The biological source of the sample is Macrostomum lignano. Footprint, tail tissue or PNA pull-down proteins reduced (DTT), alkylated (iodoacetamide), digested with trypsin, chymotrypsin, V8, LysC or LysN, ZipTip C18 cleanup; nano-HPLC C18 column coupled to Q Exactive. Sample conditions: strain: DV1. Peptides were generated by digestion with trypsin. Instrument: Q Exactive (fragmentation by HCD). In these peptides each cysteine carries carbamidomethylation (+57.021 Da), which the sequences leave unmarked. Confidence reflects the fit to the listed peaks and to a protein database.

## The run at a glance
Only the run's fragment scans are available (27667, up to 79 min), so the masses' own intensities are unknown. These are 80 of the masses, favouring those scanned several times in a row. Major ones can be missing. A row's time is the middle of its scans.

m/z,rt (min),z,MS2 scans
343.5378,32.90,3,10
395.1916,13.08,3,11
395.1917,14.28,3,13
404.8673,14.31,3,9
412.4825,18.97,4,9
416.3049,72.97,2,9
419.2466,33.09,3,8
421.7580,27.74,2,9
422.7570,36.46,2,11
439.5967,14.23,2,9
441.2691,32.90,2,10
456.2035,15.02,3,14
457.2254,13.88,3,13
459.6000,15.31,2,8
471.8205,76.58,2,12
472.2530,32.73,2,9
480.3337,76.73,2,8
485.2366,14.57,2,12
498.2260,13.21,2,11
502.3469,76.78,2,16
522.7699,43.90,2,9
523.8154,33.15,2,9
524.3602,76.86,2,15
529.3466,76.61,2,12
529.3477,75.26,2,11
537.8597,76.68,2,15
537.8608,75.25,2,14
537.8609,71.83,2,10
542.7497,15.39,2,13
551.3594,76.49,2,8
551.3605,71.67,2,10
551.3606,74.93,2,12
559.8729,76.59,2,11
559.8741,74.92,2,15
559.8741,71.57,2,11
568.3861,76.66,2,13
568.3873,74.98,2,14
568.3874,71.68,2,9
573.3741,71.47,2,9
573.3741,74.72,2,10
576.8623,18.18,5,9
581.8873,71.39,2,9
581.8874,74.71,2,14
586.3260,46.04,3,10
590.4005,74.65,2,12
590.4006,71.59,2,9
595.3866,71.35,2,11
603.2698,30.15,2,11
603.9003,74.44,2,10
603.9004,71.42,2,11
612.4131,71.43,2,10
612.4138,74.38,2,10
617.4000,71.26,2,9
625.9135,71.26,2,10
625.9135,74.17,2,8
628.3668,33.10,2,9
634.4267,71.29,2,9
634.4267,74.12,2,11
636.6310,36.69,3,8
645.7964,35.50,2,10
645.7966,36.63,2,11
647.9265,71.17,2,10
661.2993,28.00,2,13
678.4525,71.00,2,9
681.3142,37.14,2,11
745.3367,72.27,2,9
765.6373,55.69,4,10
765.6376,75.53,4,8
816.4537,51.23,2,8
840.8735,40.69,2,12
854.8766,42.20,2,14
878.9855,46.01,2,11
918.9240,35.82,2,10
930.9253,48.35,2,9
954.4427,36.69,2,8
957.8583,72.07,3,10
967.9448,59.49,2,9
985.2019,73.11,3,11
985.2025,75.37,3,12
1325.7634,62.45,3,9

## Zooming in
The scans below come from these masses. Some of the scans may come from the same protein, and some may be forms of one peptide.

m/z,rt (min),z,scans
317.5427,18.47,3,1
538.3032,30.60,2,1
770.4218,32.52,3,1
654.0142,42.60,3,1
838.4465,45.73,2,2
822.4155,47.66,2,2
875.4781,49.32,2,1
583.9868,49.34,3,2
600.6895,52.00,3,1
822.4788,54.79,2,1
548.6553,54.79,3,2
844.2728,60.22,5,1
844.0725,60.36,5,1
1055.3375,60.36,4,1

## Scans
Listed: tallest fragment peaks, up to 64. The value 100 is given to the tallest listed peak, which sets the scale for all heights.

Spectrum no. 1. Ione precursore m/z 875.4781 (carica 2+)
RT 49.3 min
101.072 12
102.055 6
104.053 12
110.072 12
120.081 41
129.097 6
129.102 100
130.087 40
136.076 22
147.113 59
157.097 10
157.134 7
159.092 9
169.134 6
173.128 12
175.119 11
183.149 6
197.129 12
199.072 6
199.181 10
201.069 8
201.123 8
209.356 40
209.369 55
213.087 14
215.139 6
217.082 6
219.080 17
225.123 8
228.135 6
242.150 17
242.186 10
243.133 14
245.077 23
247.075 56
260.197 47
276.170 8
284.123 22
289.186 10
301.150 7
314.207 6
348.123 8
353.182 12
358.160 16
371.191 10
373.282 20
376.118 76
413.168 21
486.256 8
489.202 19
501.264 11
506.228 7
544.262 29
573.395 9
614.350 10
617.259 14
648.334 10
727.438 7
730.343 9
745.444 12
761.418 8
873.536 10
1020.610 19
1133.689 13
Peak assignments: 147.11: y1 +K, 260.20: y2 +L, 373.28: y3 +L, 573.40: y5 +TV, 745.44: y7 +GD, 873.54: y8 +K, 1020.61: y9 +F, 1133.69: y10 +L, 247.08: b2 +MD, 376.12: b3 +E, 489.20: b4 +L, 617.26: b5 +Q, 730.34: b6 +L, 129.10: y1-H2O, 130.09: y1-NH3, 242.19: y2-H2O, 727.44: y7-H2O, 219.08: a2, 348.12: a3, 173.13: int. TV-CO, 199.07: int. DT-H2O, 201.12: int. TV, 215.14: int. EL-CO, 217.08: int. DT, 225.12: int. EL-H2O, 242.15: int. LQ, 243.13: int. EL, 245.08: int. DE, 276.17: int. FK, 301.15: int. KGD, 314.21: int. TVL, 353.18: int. ELQ-H2O, 358.16: int. DEL, 371.19: int. ELQ, 101.07: imm(Q), 102.06: imm(E), 104.05: imm(M), 120.08: imm(F)
ID: MDELQLFKGDTVLLK
Posterior probability: 99%

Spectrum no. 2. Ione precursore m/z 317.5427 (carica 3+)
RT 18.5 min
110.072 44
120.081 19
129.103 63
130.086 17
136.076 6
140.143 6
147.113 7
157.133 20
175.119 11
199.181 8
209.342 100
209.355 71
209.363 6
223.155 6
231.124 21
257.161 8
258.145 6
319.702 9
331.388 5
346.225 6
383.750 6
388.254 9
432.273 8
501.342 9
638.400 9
Peak assignments: 147.11: y1 +K, 388.25: y3 +LQ, 501.34: y4 +I, 638.40: y5 +H, 319.70: y5++, 383.75: y6++ +K, 129.10: y1-H2O, 130.09: y1-NH3, 257.16: y2-H2O, 258.15: y2-NH3, 432.27: b4-H2O, 157.13: a2, 110.07: imm(H)
ID: ALKHILQK
Posterior probability: 98%

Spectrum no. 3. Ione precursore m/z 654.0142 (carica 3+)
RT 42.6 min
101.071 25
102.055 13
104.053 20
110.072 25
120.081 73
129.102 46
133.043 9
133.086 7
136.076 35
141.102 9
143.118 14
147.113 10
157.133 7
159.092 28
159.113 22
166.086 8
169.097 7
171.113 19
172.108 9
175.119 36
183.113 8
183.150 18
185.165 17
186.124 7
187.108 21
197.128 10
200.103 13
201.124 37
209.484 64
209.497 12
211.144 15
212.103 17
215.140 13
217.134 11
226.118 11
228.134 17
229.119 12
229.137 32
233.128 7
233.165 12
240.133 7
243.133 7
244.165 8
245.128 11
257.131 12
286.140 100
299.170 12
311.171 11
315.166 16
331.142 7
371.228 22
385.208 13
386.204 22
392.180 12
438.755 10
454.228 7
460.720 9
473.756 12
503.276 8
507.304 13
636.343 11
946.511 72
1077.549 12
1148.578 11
Peak assignments: 175.12: y1 +R, 507.30: y4 +FGK, 636.34: y5 +E, 946.51: y8 +PNV, 473.76: y8++, 1077.55: y9 +M, 1148.58: y10 +A, 171.11: b2 +LG, 286.14: b3 +D, 172.11: y3-NH3++, 143.12: a2, 299.17: int. VQA, 311.17: int. PNV, 315.17: int. SVQ, 331.14: int. QAM, 385.21: int. GDIV, 386.20: int. SVQA, 101.07: imm(Q), 102.06: imm(E), 104.05: imm(M), 120.08: imm(F)
ID: LGDIVSVQAMPNVEFGKR
Posterior probability: 90%

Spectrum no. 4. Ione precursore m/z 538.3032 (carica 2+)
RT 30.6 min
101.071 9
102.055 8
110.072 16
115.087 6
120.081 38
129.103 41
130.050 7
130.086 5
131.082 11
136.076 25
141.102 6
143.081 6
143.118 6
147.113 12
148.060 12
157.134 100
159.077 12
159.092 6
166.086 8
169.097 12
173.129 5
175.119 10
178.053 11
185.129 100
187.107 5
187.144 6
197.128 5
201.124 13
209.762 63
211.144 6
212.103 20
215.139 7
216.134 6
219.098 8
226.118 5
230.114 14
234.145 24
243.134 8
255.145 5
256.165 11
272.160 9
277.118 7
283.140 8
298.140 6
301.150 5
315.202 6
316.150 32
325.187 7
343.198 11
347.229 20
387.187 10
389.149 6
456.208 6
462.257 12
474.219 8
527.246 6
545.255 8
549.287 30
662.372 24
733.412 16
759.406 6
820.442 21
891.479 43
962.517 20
Peak assignments: 147.11: y1 +K, 234.15: y2 +S, 347.23: y3 +I, 462.26: y4 +D, 549.29: y5 +S, 662.37: y6 +L, 733.41: y7 +A, 820.44: y8 +S, 891.48: y9 +A, 962.52: y10 +A, 185.13: b2 +IA, 256.17: b3 +A, 343.20: b4 +S, 129.10: y1-H2O, 130.09: y1-NH3, 216.13: y2-H2O, 325.19: b4-H2O, 157.13: a2, 315.20: a4, 115.09: int. AA-CO, 131.08: int. AS-CO, 143.08: int. AA, 159.08: int. AS, 173.13: int. LS-CO, 201.12: int. LS, 212.10: int. AAS-H2O, 230.11: int. AAS, 272.16: int. SAL, 298.14: int. LSD-H2O, 301.15: int. AASA, 316.15: int. LSD, 387.19: int. ALSD
ID: IAASALSDISK
Posterior probability: 99%

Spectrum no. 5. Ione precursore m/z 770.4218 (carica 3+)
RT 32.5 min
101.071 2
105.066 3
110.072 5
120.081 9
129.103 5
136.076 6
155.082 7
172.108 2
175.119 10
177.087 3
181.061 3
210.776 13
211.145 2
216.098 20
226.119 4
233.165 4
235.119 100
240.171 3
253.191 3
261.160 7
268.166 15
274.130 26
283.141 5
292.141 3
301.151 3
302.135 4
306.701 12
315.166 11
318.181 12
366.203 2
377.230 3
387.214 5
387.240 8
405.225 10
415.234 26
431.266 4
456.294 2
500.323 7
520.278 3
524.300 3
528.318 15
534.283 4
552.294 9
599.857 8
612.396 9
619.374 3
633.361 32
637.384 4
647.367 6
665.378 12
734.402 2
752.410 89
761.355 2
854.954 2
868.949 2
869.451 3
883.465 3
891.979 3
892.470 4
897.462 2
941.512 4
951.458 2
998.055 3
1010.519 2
Peak assignments: 175.12: y1 +R, 612.40: y5, 306.70: y5++, 891.98: y16++, 941.51: y17++ +V, 998.06: y18++ +I, 216.10: b2 +SQ, 315.17: b3 +V, 883.47: b9-H2O, 101.07: imm(Q)
ID: SQVIVMAATNRPNSIDPALRR
Posterior probability: 90%

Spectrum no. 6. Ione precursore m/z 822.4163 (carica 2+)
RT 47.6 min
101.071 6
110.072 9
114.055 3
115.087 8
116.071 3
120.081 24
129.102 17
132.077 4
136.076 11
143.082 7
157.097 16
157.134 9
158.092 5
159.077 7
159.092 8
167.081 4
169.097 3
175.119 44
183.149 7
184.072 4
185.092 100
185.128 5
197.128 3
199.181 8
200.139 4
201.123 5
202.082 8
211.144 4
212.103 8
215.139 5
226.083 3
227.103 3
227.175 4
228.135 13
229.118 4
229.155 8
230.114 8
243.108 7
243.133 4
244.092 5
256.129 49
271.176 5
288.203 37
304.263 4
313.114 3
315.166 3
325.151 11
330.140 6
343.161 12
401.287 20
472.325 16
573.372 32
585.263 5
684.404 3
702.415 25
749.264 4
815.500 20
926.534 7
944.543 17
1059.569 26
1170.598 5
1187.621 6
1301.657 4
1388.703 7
Peak assignments: 175.12: y1 +R, 288.20: y2 +L, 401.29: y3 +I, 472.33: y4 +A, 573.37: y5 +T, 702.42: y6 +E, 815.50: y7 +L, 944.54: y8 +E, 1059.57: y9 +D, 1187.62: y10 +Q, 1388.70: y12 +SN, 114.06: b1 +[Acetyl]-A, 185.09: b2 +A, 256.13: b3 +A, 343.16: b4 +S, 585.26: b6 +NQ, 158.09: y1-NH3, 271.18: y2-NH3, 684.40: y6-H2O, 926.53: y8-H2O, 1170.60: y10-NH3, 167.08: b2-H2O, 325.15: b4-H2O, 157.10: a2, 228.14: a3, 315.17: a4, 115.09: int. AA-CO, 143.08: int. AA, 157.13: int. AI-CO, 159.08: int. AS, 184.07: int. SN-H2O, 185.13: int. AI, 199.18: int. IL-CO, 202.08: int. SN, 212.10: int. AAS-H2O, 215.14: int. EL-CO, 227.18: int. IL, 230.11: int. AAS, 243.11: int. NQ, 243.13: int. EL, 244.09: int. QD, 330.14: int. SNQ, 101.07: imm(Q)
ID: [Acetyl]-AAASNQDELETAILR
Posterior probability: 99%

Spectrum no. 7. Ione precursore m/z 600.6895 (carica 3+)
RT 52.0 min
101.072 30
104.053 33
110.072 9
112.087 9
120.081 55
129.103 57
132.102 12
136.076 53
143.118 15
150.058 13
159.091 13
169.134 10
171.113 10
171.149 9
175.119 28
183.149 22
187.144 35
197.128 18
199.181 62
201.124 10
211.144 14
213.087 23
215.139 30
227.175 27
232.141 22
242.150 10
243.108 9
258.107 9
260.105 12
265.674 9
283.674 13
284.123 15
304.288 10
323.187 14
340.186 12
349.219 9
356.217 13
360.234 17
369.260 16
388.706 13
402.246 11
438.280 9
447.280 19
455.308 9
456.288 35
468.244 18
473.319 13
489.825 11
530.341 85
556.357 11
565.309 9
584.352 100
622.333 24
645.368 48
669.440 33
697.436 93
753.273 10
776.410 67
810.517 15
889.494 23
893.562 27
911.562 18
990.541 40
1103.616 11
Peak assignments: 175.12: y1 +R, 232.14: y2 +G, 360.23: y3 +K, 473.32: y4 +L, 530.34: y5 +G, 265.67: y5++, 645.37: y6 +D, 323.19: y6++, 776.41: y7 +M, 388.71: y7++, 889.49: y8 +L, 990.54: y9 +T, 1103.62: y10 +L, 369.26: b3 +RIV, 456.29: b4 +S, 584.35: b5 +Q, 697.44: b6 +L, 349.22: b6++, 810.52: b7 +L, 911.56: b8 +T, 455.31: y4-H2O, 438.28: b4-H2O, 283.67: b5-H2O++, 893.56: b8-H2O, 447.28: b8-H2O++, 556.36: a5, 669.44: a6, 143.12: int. GL-CO, 171.11: int. GL, 187.14: int. LT-CO, 197.13: int. LT-H2O, 199.18: int. LL-CO, 215.14: int. LT, 227.18: int. LL, 242.15: int. QL, 101.07: imm(Q), 104.05: imm(M), 112.09: imm(R-NH3)
ID: RIVSQLLTLMDGLKGR
Posterior probability: 99%

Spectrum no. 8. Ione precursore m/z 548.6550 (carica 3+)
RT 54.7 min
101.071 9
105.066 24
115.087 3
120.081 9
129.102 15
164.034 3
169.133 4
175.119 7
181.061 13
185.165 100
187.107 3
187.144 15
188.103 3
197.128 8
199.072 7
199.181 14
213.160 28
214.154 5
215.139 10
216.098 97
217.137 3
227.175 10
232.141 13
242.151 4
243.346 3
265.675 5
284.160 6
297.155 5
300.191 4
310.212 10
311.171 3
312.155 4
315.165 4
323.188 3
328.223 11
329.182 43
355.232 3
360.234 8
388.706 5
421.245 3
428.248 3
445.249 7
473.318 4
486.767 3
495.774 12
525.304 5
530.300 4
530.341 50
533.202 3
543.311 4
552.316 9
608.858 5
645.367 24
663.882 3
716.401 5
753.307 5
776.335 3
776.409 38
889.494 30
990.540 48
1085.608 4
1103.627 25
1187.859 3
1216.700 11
Compared with scan 7, the neutral mass is about 156.10 Da lighter. Shared peaks include scan 7's y5++, y6, y6++, y7, y7++, y8, y9 and y10. Shifted by that mass: scan 7's b3 to 213.16 (b2 here), b4 to 300.19 (b3 here), b5 to 428.25 (b4 here).
Peak assignments: 175.12: y1 +R, 232.14: y2 +G, 360.23: y3 +K, 473.32: y4 +L, 530.34: y5 +G, 265.68: y5++, 645.37: y6 +D, 323.19: y6++, 776.41: y7 +M, 388.71: y7++, 889.49: y8 +L, 445.25: y8++, 990.54: y9 +T, 495.77: y9++, 1103.63: y10 +L, 552.32: y10++, 1216.70: y11 +L, 608.86: y11++, 716.40: y13++ +SQ, 213.16: b2 +IV, 300.19: b3 +S, 428.25: b4 +Q, 486.77: y9-H2O++, 1085.61: y10-H2O, 543.31: y10-H2O++, 663.88: y12-H2O++, 185.17: a2, 187.11: int. VS, 187.14: int. LT-CO, 188.10: int. SQ-CO, 197.13: int. LT-H2O, 199.18: int. LL-CO, 214.15: int. QL-CO, 215.14: int. LT, 216.10: int. SQ, 227.18: int. LL, 242.15: int. QL, 297.16: int. VSQ-H2O, 310.21: int. LLT-H2O, 311.17: int. SQL-H2O, 315.17: int. VSQ, 328.22: int. LLT, 329.18: int. SQL, 355.23: int. QLL, 101.07: imm(Q)
ID: IVSQLLTLMDGLKGR
Posterior probability: 99%

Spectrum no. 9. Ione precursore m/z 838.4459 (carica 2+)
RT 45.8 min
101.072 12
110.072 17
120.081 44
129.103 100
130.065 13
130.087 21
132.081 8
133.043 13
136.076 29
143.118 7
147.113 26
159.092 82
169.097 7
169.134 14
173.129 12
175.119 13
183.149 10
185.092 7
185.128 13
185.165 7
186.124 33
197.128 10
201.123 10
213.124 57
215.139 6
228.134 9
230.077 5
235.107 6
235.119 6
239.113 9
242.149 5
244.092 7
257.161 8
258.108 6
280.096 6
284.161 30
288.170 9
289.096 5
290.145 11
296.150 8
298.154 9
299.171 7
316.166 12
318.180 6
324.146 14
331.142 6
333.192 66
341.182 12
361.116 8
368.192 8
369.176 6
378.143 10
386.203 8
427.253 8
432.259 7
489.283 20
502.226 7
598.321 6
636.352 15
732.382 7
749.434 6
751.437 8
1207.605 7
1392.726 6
Peak assignments: 147.11: y1 +K, 333.19: y2 +W, 432.26: y3 +V, 489.28: y4 +G, 636.35: y5 +F, 749.43: y6 +L, 1207.61: y10, 1392.73: y12 +GK, 732.38: y13++ +A, 213.12: b2 +[Acetyl]-AV, 284.16: b3 +A, 341.18: b4 +G, 598.32: b6 +KE, 129.10: y1-H2O, 130.09: y1-NH3, 316.17: y2-NH3, 185.13: a2, 186.12: int. GK, 228.13: int. VAG, 242.15: int. QL, 244.09: int. EN, 257.16: int. AGK, 318.18: int. LFG, 386.20: int. AGKE, 101.07: imm(Q), 120.08: imm(F), 159.09: imm(W)
ID: [Acetyl]-AVAGKENSQLFGVWK
Posterior probability: 99%

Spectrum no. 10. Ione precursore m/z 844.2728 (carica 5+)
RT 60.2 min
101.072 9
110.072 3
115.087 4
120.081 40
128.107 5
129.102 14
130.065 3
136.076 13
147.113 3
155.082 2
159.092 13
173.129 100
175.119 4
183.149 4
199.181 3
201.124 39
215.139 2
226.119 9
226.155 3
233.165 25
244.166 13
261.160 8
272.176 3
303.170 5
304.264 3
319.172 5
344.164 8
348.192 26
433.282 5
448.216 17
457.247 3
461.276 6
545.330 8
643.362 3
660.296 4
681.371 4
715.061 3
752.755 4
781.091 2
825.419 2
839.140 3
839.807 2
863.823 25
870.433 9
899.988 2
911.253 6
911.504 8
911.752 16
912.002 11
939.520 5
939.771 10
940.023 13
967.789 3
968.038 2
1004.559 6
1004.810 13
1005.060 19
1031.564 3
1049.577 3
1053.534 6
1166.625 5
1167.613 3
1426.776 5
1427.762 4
Peak assignments: 175.12: y1 +R, 319.17: y3 +GS, 448.22: y4 +E, 660.30: y6 +PD, 870.43: y8 +PL, 863.82: y23+++, 201.12: b2 +TV, 348.19: b3 +F, 461.28: b4 +I, 173.13: a2, 433.28: a4, 155.08: int. PG, 233.17: int. FI-CO, 261.16: int. FI, 101.07: imm(Q), 120.08: imm(F), 136.08: imm(Y)
ID: TVFIIGATNRPDIIDPAILRPGRLDQLIYIPLPDEGSR picked at isotope +2
Posterior probability: 60%

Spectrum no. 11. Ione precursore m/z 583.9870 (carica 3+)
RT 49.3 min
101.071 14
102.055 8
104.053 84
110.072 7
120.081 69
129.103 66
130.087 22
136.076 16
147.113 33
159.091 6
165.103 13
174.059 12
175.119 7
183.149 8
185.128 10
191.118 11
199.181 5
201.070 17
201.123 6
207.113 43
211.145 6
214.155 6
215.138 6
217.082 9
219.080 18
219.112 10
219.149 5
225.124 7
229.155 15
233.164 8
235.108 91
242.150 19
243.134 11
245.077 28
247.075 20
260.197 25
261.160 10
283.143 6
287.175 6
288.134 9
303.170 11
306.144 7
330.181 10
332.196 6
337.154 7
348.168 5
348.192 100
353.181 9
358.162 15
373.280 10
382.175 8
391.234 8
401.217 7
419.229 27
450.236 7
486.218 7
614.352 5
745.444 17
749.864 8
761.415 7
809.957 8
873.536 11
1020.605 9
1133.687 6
Same neutral mass as scan 1, in a different charge state and at about the same time. Shared peaks include that scan's b2, y1, y2, y3, y7, y8, y9 and y10.
Peak assignments: 147.11: y1 +K, 260.20: y2 +L, 373.28: y3 +L, 745.44: y7, 873.54: y8 +K, 1020.61: y9 +F, 1133.69: y10 +L, 809.96: y14++, 247.08: b2 +MD, 129.10: y1-H2O, 130.09: y1-NH3, 219.08: a2, 358.16: int. DEL, 486.22: int. DELQ, 101.07: imm(Q), 102.06: imm(E), 104.05: imm(M), 120.08: imm(F)
ID: MDELQLFKGDTVLLK
Posterior probability: 99%

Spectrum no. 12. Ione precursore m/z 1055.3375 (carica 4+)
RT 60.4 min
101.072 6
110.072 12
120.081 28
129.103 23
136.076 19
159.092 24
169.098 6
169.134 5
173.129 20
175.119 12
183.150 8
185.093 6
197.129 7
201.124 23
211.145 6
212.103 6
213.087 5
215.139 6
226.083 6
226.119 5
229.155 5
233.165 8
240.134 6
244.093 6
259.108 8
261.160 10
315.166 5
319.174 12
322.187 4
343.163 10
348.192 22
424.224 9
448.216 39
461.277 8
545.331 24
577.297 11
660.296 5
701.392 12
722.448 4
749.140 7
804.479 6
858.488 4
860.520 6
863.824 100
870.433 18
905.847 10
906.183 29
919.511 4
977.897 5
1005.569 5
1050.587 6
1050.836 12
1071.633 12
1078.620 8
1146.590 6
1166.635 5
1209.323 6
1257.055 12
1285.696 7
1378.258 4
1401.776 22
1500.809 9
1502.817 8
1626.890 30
Peak assignments: 175.12: y1 +R, 319.17: y3 +GS, 448.22: y4 +E, 660.30: y6 +PD, 870.43: y8 +PL, 1146.59: y10 +YI, 1500.81: y13 +QLI, 863.82: y23+++, 201.12: b2 +TV, 348.19: b3 +F, 461.28: b4 +I, 1285.70: b12, 1626.89: b15 +IID, 905.85: b25+++, 173.13: a2, 169.10: int. PA, 183.15: int. IP-CO, 185.09: int. PD-CO, 211.15: int. IP, 213.09: int. PD, 233.17: int. FI-CO, 244.09: int. DQ, 261.16: int. FI, 101.07: imm(Q), 120.08: imm(F), 136.08: imm(Y), 906.18: b25+++ isotope
ID: TVFIIGATNRPDIIDPAILRPGRLDQLIYIPLPDEGSR picked at isotope +3
Posterior probability: 85%

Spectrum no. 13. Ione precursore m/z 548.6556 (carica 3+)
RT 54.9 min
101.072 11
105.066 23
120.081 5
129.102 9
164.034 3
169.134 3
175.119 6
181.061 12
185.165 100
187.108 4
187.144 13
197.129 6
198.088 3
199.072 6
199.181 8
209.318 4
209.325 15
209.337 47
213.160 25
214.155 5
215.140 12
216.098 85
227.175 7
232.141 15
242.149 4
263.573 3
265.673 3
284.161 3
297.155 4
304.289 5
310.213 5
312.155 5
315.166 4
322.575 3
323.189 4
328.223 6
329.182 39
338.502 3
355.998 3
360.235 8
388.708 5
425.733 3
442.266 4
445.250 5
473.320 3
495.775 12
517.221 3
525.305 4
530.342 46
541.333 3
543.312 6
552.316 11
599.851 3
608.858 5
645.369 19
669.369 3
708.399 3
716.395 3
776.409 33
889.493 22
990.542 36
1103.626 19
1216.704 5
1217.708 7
The same precursor as scan 8 and at about the same time. Shared peaks include scan 8's y8, y8++, y9, y9++, y10, y10++, y11 and y11++.
Peak assignments: 175.12: y1 +R, 232.14: y2 +G, 360.24: y3 +K, 473.32: y4 +L, 530.34: y5 +G, 265.67: y5++, 645.37: y6 +D, 323.19: y6++, 776.41: y7 +M, 388.71: y7++, 889.49: y8 +L, 445.25: y8++, 990.54: y9 +T, 495.78: y9++, 1103.63: y10 +L, 552.32: y10++, 1216.70: y11 +L, 608.86: y11++, 213.16: b2 +IV, 541.33: b5 +SQL, 543.31: y10-H2O++, 599.85: y11-H2O++, 185.17: a2, 187.11: int. VS, 187.14: int. LT-CO, 197.13: int. LT-H2O, 198.09: int. SQ-H2O, 199.18: int. LL-CO, 214.16: int. QL-CO, 215.14: int. LT, 216.10: int. SQ, 227.18: int. LL, 242.15: int. QL, 297.16: int. VSQ-H2O, 310.21: int. LLT-H2O, 315.17: int. VSQ, 328.22: int. LLT, 329.18: int. SQL, 442.27: int. SQLL, 101.07: imm(Q), 1217.71: y11 isotope
ID: IVSQLLTLMDGLKGR
Posterior probability: 99%

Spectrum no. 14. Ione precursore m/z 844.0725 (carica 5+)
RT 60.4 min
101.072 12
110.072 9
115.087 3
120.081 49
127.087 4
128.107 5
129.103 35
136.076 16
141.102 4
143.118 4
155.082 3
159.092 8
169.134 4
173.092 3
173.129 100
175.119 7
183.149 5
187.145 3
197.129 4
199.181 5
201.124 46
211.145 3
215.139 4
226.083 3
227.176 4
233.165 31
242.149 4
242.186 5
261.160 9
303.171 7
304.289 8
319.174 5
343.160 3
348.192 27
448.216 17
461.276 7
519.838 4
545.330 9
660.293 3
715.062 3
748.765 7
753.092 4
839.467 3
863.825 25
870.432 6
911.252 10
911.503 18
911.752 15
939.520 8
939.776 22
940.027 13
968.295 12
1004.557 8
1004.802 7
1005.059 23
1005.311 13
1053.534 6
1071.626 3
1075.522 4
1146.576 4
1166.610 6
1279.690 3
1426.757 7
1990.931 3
Peak assignments: 175.12: y1 +R, 319.17: y3 +GS, 448.22: y4 +E, 660.29: y6 +PD, 870.43: y8 +PL, 1146.58: y10 +YI, 863.83: y23+++, 201.12: b2 +TV, 348.19: b3 +F, 461.28: b4 +I, 173.13: a2, 127.09: int. PG-CO, 155.08: int. PG, 173.09: int. AT, 183.15: int. IP-CO, 199.18: int. II-CO, 211.15: int. IP, 227.18: int. II, 233.17: int. FI-CO, 242.15: int. QL, 261.16: int. FI, 101.07: imm(Q), 120.08: imm(F), 136.08: imm(Y)
ID: TVFIIGATNRPDIIDPAILRPGRLDQLIYIPLPDEGSR picked at isotope +1
Posterior probability: 90%

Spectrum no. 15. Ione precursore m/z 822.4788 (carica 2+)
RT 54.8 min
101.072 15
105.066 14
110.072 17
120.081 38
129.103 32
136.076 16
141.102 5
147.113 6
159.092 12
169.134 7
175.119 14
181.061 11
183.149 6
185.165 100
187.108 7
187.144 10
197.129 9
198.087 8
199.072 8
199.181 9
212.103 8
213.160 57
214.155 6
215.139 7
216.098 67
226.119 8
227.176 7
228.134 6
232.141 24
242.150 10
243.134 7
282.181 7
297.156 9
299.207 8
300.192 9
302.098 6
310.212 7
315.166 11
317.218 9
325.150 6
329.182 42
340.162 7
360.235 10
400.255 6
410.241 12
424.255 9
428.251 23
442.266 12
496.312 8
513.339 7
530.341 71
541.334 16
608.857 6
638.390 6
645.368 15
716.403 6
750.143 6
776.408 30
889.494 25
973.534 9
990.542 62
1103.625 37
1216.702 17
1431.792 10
Same neutral mass as scan 8, in a different charge state and at about the same time. Shared peaks include scan 8's y6, y7, y8, y9, y10, y11, y11++ and y13++.
Peak assignments: 175.12: y1 +R, 232.14: y2 +G, 360.24: y3 +K, 530.34: y5 +GL, 645.37: y6 +D, 776.41: y7 +M, 889.49: y8 +L, 990.54: y9 +T, 1103.63: y10 +L, 1216.70: y11 +L, 608.86: y11++, 1431.79: y13 +SQ, 716.40: y13++, 213.16: b2 +IV, 300.19: b3 +S, 428.25: b4 +Q, 541.33: b5 +L, 282.18: b3-H2O, 410.24: b4-H2O, 185.17: a2, 400.26: a4, 513.34: a5, 187.11: int. VS, 187.14: int. LT-CO, 197.13: int. LT-H2O, 198.09: int. SQ-H2O, 199.18: int. LL-CO, 214.16: int. QL-CO, 215.14: int. LT, 216.10: int. SQ, 227.18: int. LL, 242.15: int. QL, 297.16: int. VSQ-H2O, 299.21: int. GLK, 315.17: int. VSQ, 329.18: int. SQL, 442.27: int. SQLL, 101.07: imm(Q)
ID: IVSQLLTLMDGLKGR
Posterior probability: 99%

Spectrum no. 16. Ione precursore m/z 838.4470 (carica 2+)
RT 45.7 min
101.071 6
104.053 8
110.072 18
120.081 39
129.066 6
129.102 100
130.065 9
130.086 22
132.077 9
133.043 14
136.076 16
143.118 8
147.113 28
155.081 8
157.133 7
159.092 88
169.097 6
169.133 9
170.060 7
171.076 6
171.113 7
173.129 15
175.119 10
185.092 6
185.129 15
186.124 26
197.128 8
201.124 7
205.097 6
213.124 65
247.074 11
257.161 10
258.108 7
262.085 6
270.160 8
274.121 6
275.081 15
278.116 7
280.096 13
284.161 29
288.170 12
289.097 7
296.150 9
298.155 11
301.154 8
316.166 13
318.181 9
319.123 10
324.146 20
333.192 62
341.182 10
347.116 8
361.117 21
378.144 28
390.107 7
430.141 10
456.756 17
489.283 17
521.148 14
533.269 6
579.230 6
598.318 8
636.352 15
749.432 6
The same precursor as scan 9 and at about the same time. Shared peaks include that scan's b3, b4, b6, y1, y2, y4, y5 and y6.
Peak assignments: 147.11: y1 +K, 333.19: y2 +W, 489.28: y4 +GV, 636.35: y5 +F, 749.43: y6 +L, 213.12: b2 +[Acetyl]-AV, 284.16: b3 +A, 341.18: b4 +G, 598.32: b6 +KE, 129.10: y1-H2O, 130.09: y1-NH3, 316.17: y2-NH3, 185.13: a2, 129.07: int. AG, 143.12: int. VA-CO, 171.11: int. VA, 186.12: int. GK, 205.10: int. FG, 257.16: int. AGK, 318.18: int. LFG, 101.07: imm(Q), 120.08: imm(F), 159.09: imm(W)
ID: [Acetyl]-AVAGKENSQLFGVWK
Posterior probability: 99%

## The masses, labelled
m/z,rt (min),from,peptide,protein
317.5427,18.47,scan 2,ALKHILQK,Sperm-associated antigen 6 (A0A267DQ56)
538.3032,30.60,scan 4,IAASALSDISK,Sperm-associated antigen 6 (A0A267DQ56)
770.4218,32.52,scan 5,SQVIVMAATNRPNSIDPALRR,Uncharacterized protein (A0A267GA04)
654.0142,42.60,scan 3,LGDIVSVQAMPNVEFGKR,a variant or close relative of Uncharacterized protein (A0A267GA04)
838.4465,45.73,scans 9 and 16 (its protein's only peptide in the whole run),[Acetyl]-AVAGKENSQLFGVWK,Uncharacterized protein (A0A267DNC3) (rests on one peptide)
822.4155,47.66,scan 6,[Acetyl]-AAASNQDELETAILR,Uncharacterized protein (A0A267GA04)
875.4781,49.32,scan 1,MDELQLFKGDTVLLK,Uncharacterized protein (A0A267GA04)
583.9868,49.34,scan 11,MDELQLFKGDTVLLK,Uncharacterized protein (A0A267GA04)
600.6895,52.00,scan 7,RIVSQLLTLMDGLKGR,Uncharacterized protein (A0A267GA04)
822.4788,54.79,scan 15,IVSQLLTLMDGLKGR,Uncharacterized protein (A0A267GA04)
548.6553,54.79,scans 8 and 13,IVSQLLTLMDGLKGR,Uncharacterized protein (A0A267GA04)
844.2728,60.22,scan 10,TVFIIGATNRPDIIDPAILRPGRLDQLIYIPLPDEGSR picked at isotope +2 (uncertain),"Uncharacterized protein (A0A267GA04), if the peptide is right"
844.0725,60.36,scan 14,TVFIIGATNRPDIIDPAILRPGRLDQLIYIPLPDEGSR picked at isotope +1,Uncharacterized protein (A0A267GA04)
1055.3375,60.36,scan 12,TVFIIGATNRPDIIDPAILRPGRLDQLIYIPLPDEGSR picked at isotope +3,Uncharacterized protein (A0A267GA04)

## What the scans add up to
- Scans 1, 3, 5, 6, 7, 8, 11, 12, 13, 14 and 15: 7 peptides of Uncharacterized protein (BOX15_Mlig026283g2, A0A267GA04) or of its close relatives. Scan 10 may belong here too.
- Scans 2 and 4: 2 peptides of Sperm-associated antigen 6 (BOX15_Mlig008678g1, A0A267DQ56). These scans cover residues 186-196 and 403-410 of its 508 residues.